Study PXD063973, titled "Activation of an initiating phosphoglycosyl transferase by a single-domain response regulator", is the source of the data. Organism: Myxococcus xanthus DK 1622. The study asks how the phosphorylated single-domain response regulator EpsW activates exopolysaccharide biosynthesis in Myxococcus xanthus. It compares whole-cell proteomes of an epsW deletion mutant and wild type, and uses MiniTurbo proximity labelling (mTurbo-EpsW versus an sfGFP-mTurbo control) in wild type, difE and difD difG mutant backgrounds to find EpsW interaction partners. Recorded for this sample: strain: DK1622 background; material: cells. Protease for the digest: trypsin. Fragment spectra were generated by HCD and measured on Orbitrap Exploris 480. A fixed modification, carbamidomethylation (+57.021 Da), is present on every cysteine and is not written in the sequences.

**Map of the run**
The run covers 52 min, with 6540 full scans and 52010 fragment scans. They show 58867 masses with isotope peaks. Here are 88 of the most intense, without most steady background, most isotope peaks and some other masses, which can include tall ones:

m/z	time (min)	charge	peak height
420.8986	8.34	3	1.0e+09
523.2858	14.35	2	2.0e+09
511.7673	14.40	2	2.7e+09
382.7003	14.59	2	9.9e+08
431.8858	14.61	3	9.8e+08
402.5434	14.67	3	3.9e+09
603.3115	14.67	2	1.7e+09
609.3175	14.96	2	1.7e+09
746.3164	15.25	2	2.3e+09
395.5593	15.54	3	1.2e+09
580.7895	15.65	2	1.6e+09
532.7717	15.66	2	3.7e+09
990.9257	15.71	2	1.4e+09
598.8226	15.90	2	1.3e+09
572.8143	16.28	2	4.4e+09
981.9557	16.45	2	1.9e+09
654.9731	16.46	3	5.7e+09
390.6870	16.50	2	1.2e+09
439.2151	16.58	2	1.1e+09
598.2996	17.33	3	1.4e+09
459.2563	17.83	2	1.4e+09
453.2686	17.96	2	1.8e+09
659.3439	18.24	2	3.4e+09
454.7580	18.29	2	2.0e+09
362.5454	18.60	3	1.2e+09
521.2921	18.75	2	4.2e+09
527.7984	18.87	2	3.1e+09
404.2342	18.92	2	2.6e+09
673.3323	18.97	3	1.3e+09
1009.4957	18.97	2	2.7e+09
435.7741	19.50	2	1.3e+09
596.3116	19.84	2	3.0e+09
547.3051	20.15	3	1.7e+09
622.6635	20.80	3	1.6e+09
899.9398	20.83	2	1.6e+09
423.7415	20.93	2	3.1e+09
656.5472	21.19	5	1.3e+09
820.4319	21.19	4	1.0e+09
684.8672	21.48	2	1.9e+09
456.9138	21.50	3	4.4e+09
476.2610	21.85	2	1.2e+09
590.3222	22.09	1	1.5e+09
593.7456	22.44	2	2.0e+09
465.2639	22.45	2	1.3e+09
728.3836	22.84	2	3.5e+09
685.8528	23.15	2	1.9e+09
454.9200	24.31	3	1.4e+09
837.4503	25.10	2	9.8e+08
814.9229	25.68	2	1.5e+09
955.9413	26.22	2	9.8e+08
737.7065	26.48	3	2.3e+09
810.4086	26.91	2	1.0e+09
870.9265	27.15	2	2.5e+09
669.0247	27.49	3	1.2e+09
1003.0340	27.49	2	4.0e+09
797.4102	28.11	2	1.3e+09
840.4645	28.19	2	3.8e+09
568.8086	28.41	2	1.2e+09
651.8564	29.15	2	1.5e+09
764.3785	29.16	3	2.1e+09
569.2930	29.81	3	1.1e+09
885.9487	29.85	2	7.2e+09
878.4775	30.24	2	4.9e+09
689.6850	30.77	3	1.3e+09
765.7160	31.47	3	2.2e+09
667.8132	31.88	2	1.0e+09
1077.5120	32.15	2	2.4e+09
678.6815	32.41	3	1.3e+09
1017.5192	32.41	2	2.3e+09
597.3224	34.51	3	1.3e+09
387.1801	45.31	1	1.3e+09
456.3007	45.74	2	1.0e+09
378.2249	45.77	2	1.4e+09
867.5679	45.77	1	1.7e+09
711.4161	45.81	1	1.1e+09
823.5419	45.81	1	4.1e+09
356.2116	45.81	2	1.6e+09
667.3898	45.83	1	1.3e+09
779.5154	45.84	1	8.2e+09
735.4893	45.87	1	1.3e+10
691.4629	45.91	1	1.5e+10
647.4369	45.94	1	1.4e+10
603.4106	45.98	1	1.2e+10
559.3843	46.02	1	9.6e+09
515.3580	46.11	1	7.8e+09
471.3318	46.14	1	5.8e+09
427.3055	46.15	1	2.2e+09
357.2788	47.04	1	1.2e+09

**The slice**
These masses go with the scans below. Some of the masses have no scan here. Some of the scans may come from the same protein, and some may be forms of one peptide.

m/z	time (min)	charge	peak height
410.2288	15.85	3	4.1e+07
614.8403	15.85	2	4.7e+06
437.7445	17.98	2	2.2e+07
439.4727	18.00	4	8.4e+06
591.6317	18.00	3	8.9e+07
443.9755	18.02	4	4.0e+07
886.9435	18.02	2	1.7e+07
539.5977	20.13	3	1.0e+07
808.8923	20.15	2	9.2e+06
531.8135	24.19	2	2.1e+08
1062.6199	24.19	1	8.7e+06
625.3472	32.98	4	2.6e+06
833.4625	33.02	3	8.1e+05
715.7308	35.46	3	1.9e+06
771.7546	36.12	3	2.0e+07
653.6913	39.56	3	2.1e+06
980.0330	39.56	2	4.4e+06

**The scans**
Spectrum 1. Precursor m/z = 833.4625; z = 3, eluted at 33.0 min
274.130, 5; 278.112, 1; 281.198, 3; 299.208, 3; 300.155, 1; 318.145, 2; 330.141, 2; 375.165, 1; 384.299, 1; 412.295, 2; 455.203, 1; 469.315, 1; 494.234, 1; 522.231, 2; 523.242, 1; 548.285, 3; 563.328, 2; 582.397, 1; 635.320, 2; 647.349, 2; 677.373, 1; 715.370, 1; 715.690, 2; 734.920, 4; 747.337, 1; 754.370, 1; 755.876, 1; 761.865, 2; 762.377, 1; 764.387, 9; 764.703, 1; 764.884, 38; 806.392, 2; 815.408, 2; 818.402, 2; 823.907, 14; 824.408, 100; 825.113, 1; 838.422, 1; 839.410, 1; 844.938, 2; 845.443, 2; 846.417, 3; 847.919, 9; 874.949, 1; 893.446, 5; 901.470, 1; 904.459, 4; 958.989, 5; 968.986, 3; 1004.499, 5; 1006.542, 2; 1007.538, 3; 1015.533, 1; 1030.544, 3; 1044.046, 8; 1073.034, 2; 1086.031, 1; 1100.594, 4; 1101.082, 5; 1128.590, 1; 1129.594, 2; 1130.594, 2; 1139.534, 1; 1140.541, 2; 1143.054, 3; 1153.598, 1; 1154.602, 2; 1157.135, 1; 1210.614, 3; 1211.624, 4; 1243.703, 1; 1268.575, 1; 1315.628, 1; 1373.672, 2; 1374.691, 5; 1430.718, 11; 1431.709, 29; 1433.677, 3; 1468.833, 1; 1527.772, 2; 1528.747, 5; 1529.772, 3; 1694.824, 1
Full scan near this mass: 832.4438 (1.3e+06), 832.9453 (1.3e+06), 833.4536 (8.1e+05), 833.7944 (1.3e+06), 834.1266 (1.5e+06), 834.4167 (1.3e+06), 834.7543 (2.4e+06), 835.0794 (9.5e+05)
Leading candidate: GKIIGIDLGTTNSVVAIMEGREPK (fairly confident, 90%)
Source protein: Chaperone protein DnaK (dnaK, Q1D7I0)
Assignments: y20 2+ at 1044.046, y18 2+ at 958.989, y21 2+ at 1100.594, y11-NH3 at 1211.624, b15 2+ at 734.920, b3 at 299.208, y7 at 846.417, y9 at 1030.544, b3-H2O at 281.198, y16 2+ isotope at 845.443, y19-H2O 2+ at 1006.542, b4 at 412.295, y10 isotope at 1130.594, y16 2+ at 844.938, y10 at 1129.594, y22 2+ at 1157.135, y19 2+ at 1015.533, b6 at 582.397, b5 at 469.315, a4 at 384.299, y17 2+ at 901.470, y6 at 715.370, b15 at 1468.833
Probable second peptide in the scan: SQNYAELPVAQWDHVDVPFER [z=3] - b3 at 330.141, y4 at 548.285, y5 at 647.349, y6 at 762.377, y14 at 1694.824

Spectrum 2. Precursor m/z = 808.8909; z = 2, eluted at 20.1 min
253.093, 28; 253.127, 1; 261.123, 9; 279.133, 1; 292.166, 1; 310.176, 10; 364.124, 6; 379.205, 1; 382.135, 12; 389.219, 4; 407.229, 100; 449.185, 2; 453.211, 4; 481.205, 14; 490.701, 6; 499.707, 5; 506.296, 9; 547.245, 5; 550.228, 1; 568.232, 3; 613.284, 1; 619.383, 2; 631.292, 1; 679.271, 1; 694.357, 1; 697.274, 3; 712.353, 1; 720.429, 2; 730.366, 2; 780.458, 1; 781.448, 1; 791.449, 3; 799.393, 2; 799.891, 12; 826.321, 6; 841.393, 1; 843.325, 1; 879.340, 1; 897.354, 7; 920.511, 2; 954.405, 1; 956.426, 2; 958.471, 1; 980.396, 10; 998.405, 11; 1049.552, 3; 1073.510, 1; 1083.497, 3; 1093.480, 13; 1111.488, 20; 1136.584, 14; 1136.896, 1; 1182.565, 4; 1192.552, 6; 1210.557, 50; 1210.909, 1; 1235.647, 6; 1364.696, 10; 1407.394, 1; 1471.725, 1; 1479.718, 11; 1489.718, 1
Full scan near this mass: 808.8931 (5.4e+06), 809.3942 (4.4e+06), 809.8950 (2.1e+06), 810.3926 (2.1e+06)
Leading candidate: HDEVSEEATLVPYK (confident, 99%)
Source protein: Chaperone protein DnaK (dnaK, Q1D7I0)
Assignments: y3 at 407.229, b11 at 1210.557, b2 at 253.093, b10 at 1111.488, b4 at 481.205, y10 at 1136.584, b10-H2O at 1093.480, b3 at 382.135, precursor-H2O 2+ at 799.891, y13 at 1479.718, b9 at 998.405, y12 at 1364.696, b9-H2O at 980.396, y2 at 310.176, int(PY) at 261.123, y4 at 506.296, b8 at 897.354, b7 at 826.321, y11 at 1235.647, b9-H2O 2+ at 490.701, b11-H2O at 1192.552, b3-H2O at 364.124, b10-H2O 2+ at 547.245, b9 2+ at 499.707, y3-H2O at 389.219, a4 at 453.211, a11 at 1182.565, b5 at 568.232, b6 at 697.274, y9 at 1049.552, a10 at 1083.497, b8 2+ at 449.185, y8 at 920.511, y6 at 720.429, y5 at 619.383, b6-H2O at 679.271, b5-H2O at 550.228, y2-H2O at 292.166, b8-H2O at 879.340

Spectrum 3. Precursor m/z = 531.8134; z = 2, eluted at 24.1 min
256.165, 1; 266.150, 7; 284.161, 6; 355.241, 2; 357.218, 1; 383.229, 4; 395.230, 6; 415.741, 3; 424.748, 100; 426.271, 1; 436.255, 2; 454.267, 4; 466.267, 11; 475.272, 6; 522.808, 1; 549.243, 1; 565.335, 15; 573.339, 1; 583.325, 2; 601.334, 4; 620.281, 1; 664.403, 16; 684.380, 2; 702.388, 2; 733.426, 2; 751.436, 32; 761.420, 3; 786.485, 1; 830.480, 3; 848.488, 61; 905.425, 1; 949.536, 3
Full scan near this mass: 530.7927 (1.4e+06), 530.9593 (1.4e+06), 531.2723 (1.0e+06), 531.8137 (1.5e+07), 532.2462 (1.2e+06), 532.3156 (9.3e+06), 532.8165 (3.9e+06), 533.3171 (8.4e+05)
Leading candidate: ITPSVVAFTK (confident, 99%)
Source protein: Chaperone protein DnaK (dnaK, Q1D7I0)
Assignments: y8 2+ at 424.748, y8 at 848.488, y7 at 751.436, y6 at 664.403, y5 at 565.335, y4 at 466.267, int(PSV-H2O) at 266.150, int(PSV) at 284.161, y3 at 395.230, y9 2+ at 475.272, int(PSVVA) at 454.267, int(PSVV) at 383.229, int(PSVVAF) at 601.334, y9 at 949.536, y8-H2O 2+ at 415.741, y8-H2O at 830.480, y7-H2O at 733.426, precursor-H2O 2+ at 522.808

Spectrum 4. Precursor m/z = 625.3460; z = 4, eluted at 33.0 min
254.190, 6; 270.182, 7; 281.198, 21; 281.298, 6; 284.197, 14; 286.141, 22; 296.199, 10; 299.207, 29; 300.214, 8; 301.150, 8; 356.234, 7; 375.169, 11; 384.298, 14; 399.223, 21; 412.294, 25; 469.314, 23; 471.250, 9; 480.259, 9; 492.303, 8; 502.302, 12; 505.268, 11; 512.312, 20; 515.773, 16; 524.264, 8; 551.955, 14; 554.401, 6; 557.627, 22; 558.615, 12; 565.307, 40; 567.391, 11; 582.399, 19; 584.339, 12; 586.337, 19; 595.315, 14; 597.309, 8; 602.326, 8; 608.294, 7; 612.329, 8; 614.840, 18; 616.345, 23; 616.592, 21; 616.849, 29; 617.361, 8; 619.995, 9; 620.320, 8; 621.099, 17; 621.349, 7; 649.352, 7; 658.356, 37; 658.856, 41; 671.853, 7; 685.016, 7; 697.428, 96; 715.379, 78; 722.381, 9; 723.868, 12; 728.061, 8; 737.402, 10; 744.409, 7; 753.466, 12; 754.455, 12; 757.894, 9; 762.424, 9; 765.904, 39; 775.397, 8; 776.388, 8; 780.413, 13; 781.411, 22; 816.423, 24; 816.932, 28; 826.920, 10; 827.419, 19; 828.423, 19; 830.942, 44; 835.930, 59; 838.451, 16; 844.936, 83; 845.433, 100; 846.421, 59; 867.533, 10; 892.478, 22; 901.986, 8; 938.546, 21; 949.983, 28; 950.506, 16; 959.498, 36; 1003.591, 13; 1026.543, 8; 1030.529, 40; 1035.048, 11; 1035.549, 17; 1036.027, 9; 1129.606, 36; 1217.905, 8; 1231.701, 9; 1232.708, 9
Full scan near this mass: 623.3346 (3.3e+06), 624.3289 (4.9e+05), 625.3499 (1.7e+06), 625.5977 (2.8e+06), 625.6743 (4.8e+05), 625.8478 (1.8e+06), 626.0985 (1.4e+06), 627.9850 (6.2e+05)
The same neutral mass as scan 1, at another charge and at about the same time. Shared peaks include scan 1's b4, b5, b6, y6, y7, y9, y10 and y16 2+.
Leading candidate: GKIIGIDLGTTNSVVAIMEGREPK (confident, 99%)
Source protein: Chaperone protein DnaK (dnaK, Q1D7I0)
Assignments: y16 2+ isotope at 845.433, b7 at 697.428, y16 2+ at 844.936, y6 at 715.379, y7 at 846.421, y16-H2O 2+ at 835.930, y12 2+ isotope at 658.856, y10 2+ at 565.307, y9 at 1030.529, y14 2+ at 765.904, y12 2+ at 658.356, y8 at 959.498, y10 at 1129.606, b3 at 299.207, y15 2+ isotope at 816.932, y18-H2O 2+ at 949.983, b4 at 412.294, y15 2+ at 816.423, b5 at 469.314, int(GID) at 286.141, y17-H2O 2+ at 892.478, int(IGID) at 399.223, b3-H2O at 281.198, b6 at 582.399, y5 at 586.337, y11 2+ at 614.840, y20-NH3 2+ at 1035.549, precursor-NH3 4+ at 621.099, y9 2+ at 515.773, a4 at 384.298, int(IIG) at 284.197, y20-H2O 2+ at 1035.048, b9 at 867.533, y8 2+ at 480.259, y8-H2O 2+ at 471.250, int(NSV) at 301.150, precursor-NH3 4+ isotope at 621.349, int(VVA) at 270.182, y12-H2O 2+ at 649.352, a6 at 554.401

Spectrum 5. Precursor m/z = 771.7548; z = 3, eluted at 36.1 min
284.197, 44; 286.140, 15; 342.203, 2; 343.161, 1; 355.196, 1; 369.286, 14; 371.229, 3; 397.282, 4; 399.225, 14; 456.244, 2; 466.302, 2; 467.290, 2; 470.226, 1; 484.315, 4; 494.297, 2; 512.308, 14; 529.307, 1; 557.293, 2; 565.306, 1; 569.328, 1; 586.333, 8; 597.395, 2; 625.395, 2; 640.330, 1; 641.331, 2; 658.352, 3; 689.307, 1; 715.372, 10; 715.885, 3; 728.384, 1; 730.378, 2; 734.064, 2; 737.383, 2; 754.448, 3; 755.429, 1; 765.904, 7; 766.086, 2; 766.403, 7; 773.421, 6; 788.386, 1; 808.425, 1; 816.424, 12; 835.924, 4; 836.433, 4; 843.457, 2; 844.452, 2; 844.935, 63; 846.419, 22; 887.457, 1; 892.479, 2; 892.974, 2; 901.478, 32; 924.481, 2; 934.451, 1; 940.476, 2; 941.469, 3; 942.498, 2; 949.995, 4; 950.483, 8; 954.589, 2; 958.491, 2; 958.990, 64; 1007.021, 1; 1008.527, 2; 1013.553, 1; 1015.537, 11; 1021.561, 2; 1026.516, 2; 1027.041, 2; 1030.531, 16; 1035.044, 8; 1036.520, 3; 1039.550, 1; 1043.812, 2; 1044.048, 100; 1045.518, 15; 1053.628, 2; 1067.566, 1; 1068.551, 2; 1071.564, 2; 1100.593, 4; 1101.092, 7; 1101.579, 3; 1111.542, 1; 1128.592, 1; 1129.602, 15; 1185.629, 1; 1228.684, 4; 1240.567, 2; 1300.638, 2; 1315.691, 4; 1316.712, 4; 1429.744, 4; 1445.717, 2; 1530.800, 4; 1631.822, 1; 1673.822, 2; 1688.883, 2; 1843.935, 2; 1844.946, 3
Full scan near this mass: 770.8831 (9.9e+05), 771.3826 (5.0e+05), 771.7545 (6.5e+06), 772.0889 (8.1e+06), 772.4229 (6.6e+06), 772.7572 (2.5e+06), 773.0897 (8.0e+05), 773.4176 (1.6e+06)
Compared with scan 4, this peptide measures about 185.11 Da lighter. Shared peaks include that scan's y7, y9, y10, y10 2+, y12 2+, y14 2+, y15 2+ and y16 2+. Moved by the same mass: scan 4's b5 to 284.197 (b3 here), b6 to 397.282 (b4 here), b7 to 512.308 (b5 here).
Leading candidate: IIGIDLGTTNSVVAIMEGREPK (confident, 99%)
Source protein: Chaperone protein DnaK (dnaK, Q1D7I0)
Assignments: y20 2+ at 1044.048, y18 2+ at 958.990, y16 2+ at 844.935, b3 at 284.197, y17 2+ at 901.478, y7 at 846.419, y9 at 1030.531, y10 at 1129.602, int(GID) at 286.140, int(IGID) at 399.225, a4 at 369.286, b5 at 512.308, y15 2+ at 816.424, y19 2+ at 1015.537, y6 at 715.372, y5 at 586.333, y20-H2O 2+ at 1035.044, y18-NH3 2+ at 950.483, y14 2+ isotope at 766.403, y14 2+ at 765.904, y21 2+ isotope at 1101.092, y11 at 1228.684, y21 2+ at 1100.593, y12 at 1315.691, y14 at 1530.800, y13 at 1429.744, y16-NH3 2+ at 836.433, b4 at 397.282, y18-H2O 2+ at 949.995, a5 at 484.315, y16-H2O 2+ at 835.924, y8-H2O at 941.469, y12 2+ at 658.352, y16 at 1688.883, y17-NH3 2+ at 892.974, y21 3+ at 734.064, b11-NH3 at 1068.551, b6 at 625.395, a6 at 597.395, b20-NH3 2+ at 1027.041, b5-H2O at 494.297, int(IDL) at 342.203, precursor-NH3 3+ at 766.086, y17-H2O 2+ at 892.479, b11-H2O at 1067.566, y19-NH3 2+ at 1007.021, y4 at 529.307, y3-H2O at 355.196, y10 2+ at 565.306, y15 at 1631.822

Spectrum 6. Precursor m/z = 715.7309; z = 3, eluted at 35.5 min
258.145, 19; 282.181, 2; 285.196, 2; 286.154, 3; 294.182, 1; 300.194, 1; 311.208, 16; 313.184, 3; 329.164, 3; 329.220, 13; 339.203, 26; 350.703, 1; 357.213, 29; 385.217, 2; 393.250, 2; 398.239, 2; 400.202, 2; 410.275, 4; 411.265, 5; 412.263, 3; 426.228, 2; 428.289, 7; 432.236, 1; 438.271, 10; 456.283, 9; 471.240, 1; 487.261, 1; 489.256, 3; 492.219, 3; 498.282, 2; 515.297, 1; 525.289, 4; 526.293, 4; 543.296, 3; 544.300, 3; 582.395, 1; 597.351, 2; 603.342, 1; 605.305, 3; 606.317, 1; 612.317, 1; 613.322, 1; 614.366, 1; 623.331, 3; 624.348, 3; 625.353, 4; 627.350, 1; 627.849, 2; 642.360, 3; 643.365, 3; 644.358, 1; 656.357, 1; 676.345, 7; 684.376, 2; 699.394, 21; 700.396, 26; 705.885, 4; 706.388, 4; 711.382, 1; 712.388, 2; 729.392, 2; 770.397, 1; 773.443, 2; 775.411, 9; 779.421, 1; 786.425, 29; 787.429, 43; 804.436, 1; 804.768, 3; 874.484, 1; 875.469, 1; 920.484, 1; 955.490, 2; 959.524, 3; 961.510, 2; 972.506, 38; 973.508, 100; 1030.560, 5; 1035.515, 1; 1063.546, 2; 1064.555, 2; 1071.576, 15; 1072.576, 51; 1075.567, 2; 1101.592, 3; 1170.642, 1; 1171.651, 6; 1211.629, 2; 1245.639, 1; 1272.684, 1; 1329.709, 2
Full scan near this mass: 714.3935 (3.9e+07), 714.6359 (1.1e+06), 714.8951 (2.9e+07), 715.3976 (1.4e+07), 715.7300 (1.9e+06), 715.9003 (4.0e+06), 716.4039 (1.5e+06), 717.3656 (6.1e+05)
Leading candidate: GKIIGIDLGTTNSVVAIMEGR selected as M+1 (fairly confident, 90%)
Source protein: Chaperone protein DnaK (dnaK, Q1D7I0)
Assignments: y7 at 775.411, y6 at 676.345, y5 at 605.305, y4 at 492.219, b3-NH3 at 282.181, y10 at 1075.567, y9 at 961.510, y8 at 874.484, b6 at 582.395

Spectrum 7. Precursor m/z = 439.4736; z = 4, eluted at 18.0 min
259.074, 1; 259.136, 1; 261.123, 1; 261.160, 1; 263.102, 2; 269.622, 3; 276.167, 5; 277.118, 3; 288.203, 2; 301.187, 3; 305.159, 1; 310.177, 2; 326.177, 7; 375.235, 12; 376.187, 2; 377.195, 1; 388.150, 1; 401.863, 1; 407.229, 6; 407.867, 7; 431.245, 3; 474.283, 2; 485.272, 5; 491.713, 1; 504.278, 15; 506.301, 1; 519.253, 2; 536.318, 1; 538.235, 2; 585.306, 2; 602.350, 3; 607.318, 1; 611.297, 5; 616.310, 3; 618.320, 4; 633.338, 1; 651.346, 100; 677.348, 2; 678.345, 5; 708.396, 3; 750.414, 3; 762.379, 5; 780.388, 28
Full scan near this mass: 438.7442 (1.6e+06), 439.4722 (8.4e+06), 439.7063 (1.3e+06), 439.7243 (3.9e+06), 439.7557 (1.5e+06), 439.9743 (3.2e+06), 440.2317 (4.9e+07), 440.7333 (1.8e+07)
Leading candidate: RHDEVSEEAT[-18.0106]LVPYK (doubtful, 30%)
Source protein: Chaperone protein DnaK (dnaK, Q1D7I0), if the peptide is right
Assignments: y3 at 407.229, y5-NH3 at 602.350, b4 2+ at 269.622, b4 at 538.235, y2 at 310.177, b8 2+ at 491.713, y4 at 506.301

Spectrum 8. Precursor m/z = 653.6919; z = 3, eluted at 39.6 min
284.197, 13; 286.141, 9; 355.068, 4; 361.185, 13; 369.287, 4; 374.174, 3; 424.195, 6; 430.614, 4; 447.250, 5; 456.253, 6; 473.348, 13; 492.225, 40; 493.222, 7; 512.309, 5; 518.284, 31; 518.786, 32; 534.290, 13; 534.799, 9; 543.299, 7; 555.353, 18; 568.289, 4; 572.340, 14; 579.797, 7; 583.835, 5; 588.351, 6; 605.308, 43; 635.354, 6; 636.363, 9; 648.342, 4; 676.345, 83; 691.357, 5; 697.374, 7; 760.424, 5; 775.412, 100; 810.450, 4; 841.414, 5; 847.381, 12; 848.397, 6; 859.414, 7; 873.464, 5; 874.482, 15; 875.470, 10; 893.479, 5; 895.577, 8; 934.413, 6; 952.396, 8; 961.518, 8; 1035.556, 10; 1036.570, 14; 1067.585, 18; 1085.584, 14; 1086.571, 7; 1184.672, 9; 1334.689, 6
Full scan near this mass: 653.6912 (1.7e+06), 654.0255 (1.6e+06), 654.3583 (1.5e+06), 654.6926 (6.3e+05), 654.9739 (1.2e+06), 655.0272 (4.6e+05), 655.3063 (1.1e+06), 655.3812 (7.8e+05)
Relative to scan 5, this peptide measures about 354.19 Da lighter. Recurring here: that scan's b3 and b5. Shifted by that mass: that scan's y6 to 361.185 (y3 here), y7 to 492.225 (y4 here), y9 to 676.345 (y6 here), y10 to 775.412 (y7 here), y11 to 874.482 (y8 here).
Leading candidate: IIGIDLGTTNSVVAIMEGR (confident, 99%)
Source protein: Chaperone protein DnaK (dnaK, Q1D7I0)
Assignments: y7 at 775.412, y6 at 676.345, y5 at 605.308, y4 at 492.225, b11-H2O at 1067.585, y8 at 874.482, b11 at 1085.584, y3 at 361.185, b3 at 284.197, b12 at 1184.672, int(GID) at 286.141, y9 at 961.518, y11-H2O 2+ at 579.797, y13 at 1334.689, b5 at 512.309, int(IME) at 374.174

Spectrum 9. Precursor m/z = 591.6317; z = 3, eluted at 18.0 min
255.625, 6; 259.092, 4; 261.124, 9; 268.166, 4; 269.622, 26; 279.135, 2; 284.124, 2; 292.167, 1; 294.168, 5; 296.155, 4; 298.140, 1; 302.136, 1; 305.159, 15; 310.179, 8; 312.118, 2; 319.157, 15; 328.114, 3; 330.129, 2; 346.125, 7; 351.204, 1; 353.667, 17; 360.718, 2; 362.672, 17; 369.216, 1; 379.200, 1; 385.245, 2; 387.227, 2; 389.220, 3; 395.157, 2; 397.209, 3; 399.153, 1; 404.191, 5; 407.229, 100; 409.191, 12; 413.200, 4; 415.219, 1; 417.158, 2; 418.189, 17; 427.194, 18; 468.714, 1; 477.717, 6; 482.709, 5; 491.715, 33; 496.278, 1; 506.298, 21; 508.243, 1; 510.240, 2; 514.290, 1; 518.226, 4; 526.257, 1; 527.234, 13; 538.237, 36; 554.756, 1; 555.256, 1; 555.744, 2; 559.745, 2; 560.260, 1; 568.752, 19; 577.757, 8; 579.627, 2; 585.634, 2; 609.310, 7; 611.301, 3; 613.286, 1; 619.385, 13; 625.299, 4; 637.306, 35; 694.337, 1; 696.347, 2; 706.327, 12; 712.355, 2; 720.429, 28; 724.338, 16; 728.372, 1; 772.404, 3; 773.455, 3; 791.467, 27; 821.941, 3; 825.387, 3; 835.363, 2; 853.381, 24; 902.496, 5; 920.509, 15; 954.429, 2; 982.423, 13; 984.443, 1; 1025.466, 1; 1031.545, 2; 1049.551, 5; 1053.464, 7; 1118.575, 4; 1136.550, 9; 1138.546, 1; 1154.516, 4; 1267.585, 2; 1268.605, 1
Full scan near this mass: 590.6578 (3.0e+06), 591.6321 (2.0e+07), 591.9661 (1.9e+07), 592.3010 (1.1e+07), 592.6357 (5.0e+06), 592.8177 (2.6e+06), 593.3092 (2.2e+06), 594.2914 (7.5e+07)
Relative to scan 2, this peptide measures about 156.11 Da heavier. Shared peaks include scan 2's y2, y3, y4, y5, y6, y8 and y9. Moved by the same mass: scan 2's b2 to 409.191 (b3 here), b3 to 538.237 (b4 here), b4 to 637.306 (b5 here), b5 to 724.338 (b6 here), b6 to 853.381 (b7 here).
Leading candidate: RHDEVSEEATLVPYK (confident, 99%)
Source protein: Chaperone protein DnaK (dnaK, Q1D7I0)
Assignments: y3 at 407.229, b4 at 538.237, b5 at 637.306, b8 2+ at 491.715, y6 at 720.429, y7 at 791.467, b4 2+ at 269.622, b7 at 853.381, y4 at 506.298, b10-H2O 2+ at 568.752, b7 2+ at 427.194, b7-H2O 2+ at 418.189, b6-H2O 2+ at 353.667, b6 2+ at 362.672, b6 at 724.338, b5 2+ at 319.157, y8 at 920.509, b9 2+ at 527.234, y5 at 619.385, b8 at 982.423, b6-H2O at 706.327, b3 at 409.191, int(PY) at 261.124, y2 at 310.179, b10 2+ at 577.757, int(SEE) at 346.125, b9 at 1053.464, a5 at 609.310, y9 at 1049.551, b8-H2O 2+ at 482.709, b2 at 294.168, y8-H2O at 902.496, int(EE) at 259.092, b10 at 1154.516, b9-H2O 2+ at 518.226, b11-H2O 2+ at 625.299, y10-H2O at 1118.575, a7 at 825.387, y7-H2O at 773.455, y3-H2O at 389.220, int(SEE-H2O) at 328.114, precursor-H2O 3+ at 585.634, y6 2+ at 360.718, a8 at 954.429, y7-H2O 2+ at 387.227, int(EAT-H2O) at 284.124, a6 at 696.347, y9-H2O at 1031.545, a4 at 510.240, b11 at 1267.585, int(EEA) at 330.129, int(EEA-H2O) at 312.118, b7-H2O at 835.363, int(ATLV) at 385.245, int(EATL) at 415.219, y2-H2O at 292.167, int(EAT) at 302.136, a9 at 1025.466

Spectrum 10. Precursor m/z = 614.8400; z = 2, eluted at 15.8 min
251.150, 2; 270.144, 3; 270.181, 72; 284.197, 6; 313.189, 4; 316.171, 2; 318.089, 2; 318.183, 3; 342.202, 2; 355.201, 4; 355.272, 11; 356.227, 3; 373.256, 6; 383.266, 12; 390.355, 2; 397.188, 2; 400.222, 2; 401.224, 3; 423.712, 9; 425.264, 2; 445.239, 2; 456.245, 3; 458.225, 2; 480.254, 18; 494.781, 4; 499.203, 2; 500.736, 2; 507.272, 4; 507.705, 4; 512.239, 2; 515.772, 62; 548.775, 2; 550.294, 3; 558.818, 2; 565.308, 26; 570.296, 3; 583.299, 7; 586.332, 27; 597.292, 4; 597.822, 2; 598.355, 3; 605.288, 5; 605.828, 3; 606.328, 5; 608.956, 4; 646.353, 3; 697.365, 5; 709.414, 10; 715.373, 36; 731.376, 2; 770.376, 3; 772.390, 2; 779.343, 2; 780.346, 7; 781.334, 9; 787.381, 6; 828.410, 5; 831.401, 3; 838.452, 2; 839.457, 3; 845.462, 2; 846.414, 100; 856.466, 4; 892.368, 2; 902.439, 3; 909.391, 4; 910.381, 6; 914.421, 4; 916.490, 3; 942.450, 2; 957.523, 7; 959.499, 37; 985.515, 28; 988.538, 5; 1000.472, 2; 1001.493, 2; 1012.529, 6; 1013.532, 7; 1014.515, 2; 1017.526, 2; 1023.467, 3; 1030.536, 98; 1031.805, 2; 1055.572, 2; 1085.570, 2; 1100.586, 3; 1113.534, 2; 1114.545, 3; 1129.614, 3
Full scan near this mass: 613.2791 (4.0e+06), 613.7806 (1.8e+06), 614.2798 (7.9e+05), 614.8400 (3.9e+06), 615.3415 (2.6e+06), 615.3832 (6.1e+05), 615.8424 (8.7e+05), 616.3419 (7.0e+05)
Against scan 5, the neutral mass is about 1084.58 Da lighter. The peaks in common include that scan's y5, y6, y7, y9, y10 and y10 2+.
Leading candidate: VVAIMEGREPK (confident, 99%)
Source protein: Chaperone protein DnaK (dnaK, Q1D7I0)
Assignments: y7 at 846.414, y9 at 1030.536, b3 at 270.181, y9 2+ at 515.772, y8 at 959.499, y6 at 715.373, b9 at 985.515, y5 at 586.332, y10 2+ at 565.308, y8 2+ at 480.254, b4 at 383.266, a4 at 355.272, y7 2+ at 423.712, y9-H2O isotope at 1013.532, a9 at 957.523, int(VAI) at 284.197, y9-H2O at 1012.529, precursor-NH3 2+ at 606.328, y6-H2O at 697.365, y7-H2O at 828.410, b8 at 856.466, y3-H2O at 355.201, y10 at 1129.614, int(AIM) at 316.171

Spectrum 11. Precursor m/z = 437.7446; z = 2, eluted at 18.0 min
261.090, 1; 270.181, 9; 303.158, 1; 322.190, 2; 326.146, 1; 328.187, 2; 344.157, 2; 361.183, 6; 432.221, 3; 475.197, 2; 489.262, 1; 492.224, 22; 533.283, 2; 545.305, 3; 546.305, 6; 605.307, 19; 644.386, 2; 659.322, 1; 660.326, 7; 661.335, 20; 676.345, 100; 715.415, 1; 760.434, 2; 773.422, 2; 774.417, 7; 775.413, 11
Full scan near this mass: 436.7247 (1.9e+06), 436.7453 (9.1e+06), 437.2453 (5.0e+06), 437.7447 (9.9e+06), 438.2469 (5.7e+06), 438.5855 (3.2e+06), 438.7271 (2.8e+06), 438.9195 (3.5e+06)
Against scan 10, the neutral mass is about 354.19 Da lighter. Shared peaks include that scan's b3. Moved by the same mass, divided by the ion's charge: that scan's y6 to 361.183 (y3 here), y7 to 492.224 (y4 here), y8 to 605.307 (y5 here), y8 2+ to 303.158 (y5 2+ here), y9 to 676.345 (y6 here).
Leading candidate: VVAIMEGR (confident, 99%)
Source protein: Chaperone protein DnaK (dnaK, Q1D7I0)
Assignments: y6 at 676.345, y4 at 492.224, y5 at 605.307, y7 at 775.413, b3 at 270.181, y3 at 361.183, y4-NH3 at 475.197, y3-NH3 at 344.157, y6-NH3 at 659.322, y5 2+ at 303.158, int(ME) at 261.090

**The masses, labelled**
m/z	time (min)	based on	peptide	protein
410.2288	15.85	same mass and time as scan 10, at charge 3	VVAIMEGREPK	dnaK
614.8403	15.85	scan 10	VVAIMEGREPK	dnaK
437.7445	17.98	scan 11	VVAIMEGR	dnaK
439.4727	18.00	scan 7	RHDEVSEEAT[-18.0106]LVPYK (only a guess)	dnaK, if the peptide is right
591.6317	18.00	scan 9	RHDEVSEEATLVPYK	dnaK
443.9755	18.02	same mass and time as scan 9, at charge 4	RHDEVSEEATLVPYK	dnaK
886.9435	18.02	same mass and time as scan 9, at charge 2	RHDEVSEEATLVPYK	dnaK
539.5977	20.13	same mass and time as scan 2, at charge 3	HDEVSEEATLVPYK	dnaK
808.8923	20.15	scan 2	HDEVSEEATLVPYK	dnaK
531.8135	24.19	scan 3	ITPSVVAFTK	dnaK
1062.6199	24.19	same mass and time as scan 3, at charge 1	ITPSVVAFTK	dnaK
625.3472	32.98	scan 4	GKIIGIDLGTTNSVVAIMEGREPK	dnaK
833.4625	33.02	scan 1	GKIIGIDLGTTNSVVAIMEGREPK	dnaK
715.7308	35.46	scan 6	GKIIGIDLGTTNSVVAIMEGR selected as M+1	dnaK
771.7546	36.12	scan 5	IIGIDLGTTNSVVAIMEGREPK	dnaK
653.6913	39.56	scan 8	IIGIDLGTTNSVVAIMEGR	dnaK
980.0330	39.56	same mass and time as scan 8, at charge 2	IIGIDLGTTNSVVAIMEGR	dnaK

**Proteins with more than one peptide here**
- Scans 1, 2, 3, 4, 5, 6, 8, 9, 10 and 11: 9 peptides of Chaperone protein DnaK (dnaK, Q1D7I0). These scans cover residues 2-25, 35-44 and 76-90 of its 636 residues. Scan 7 may belong here too.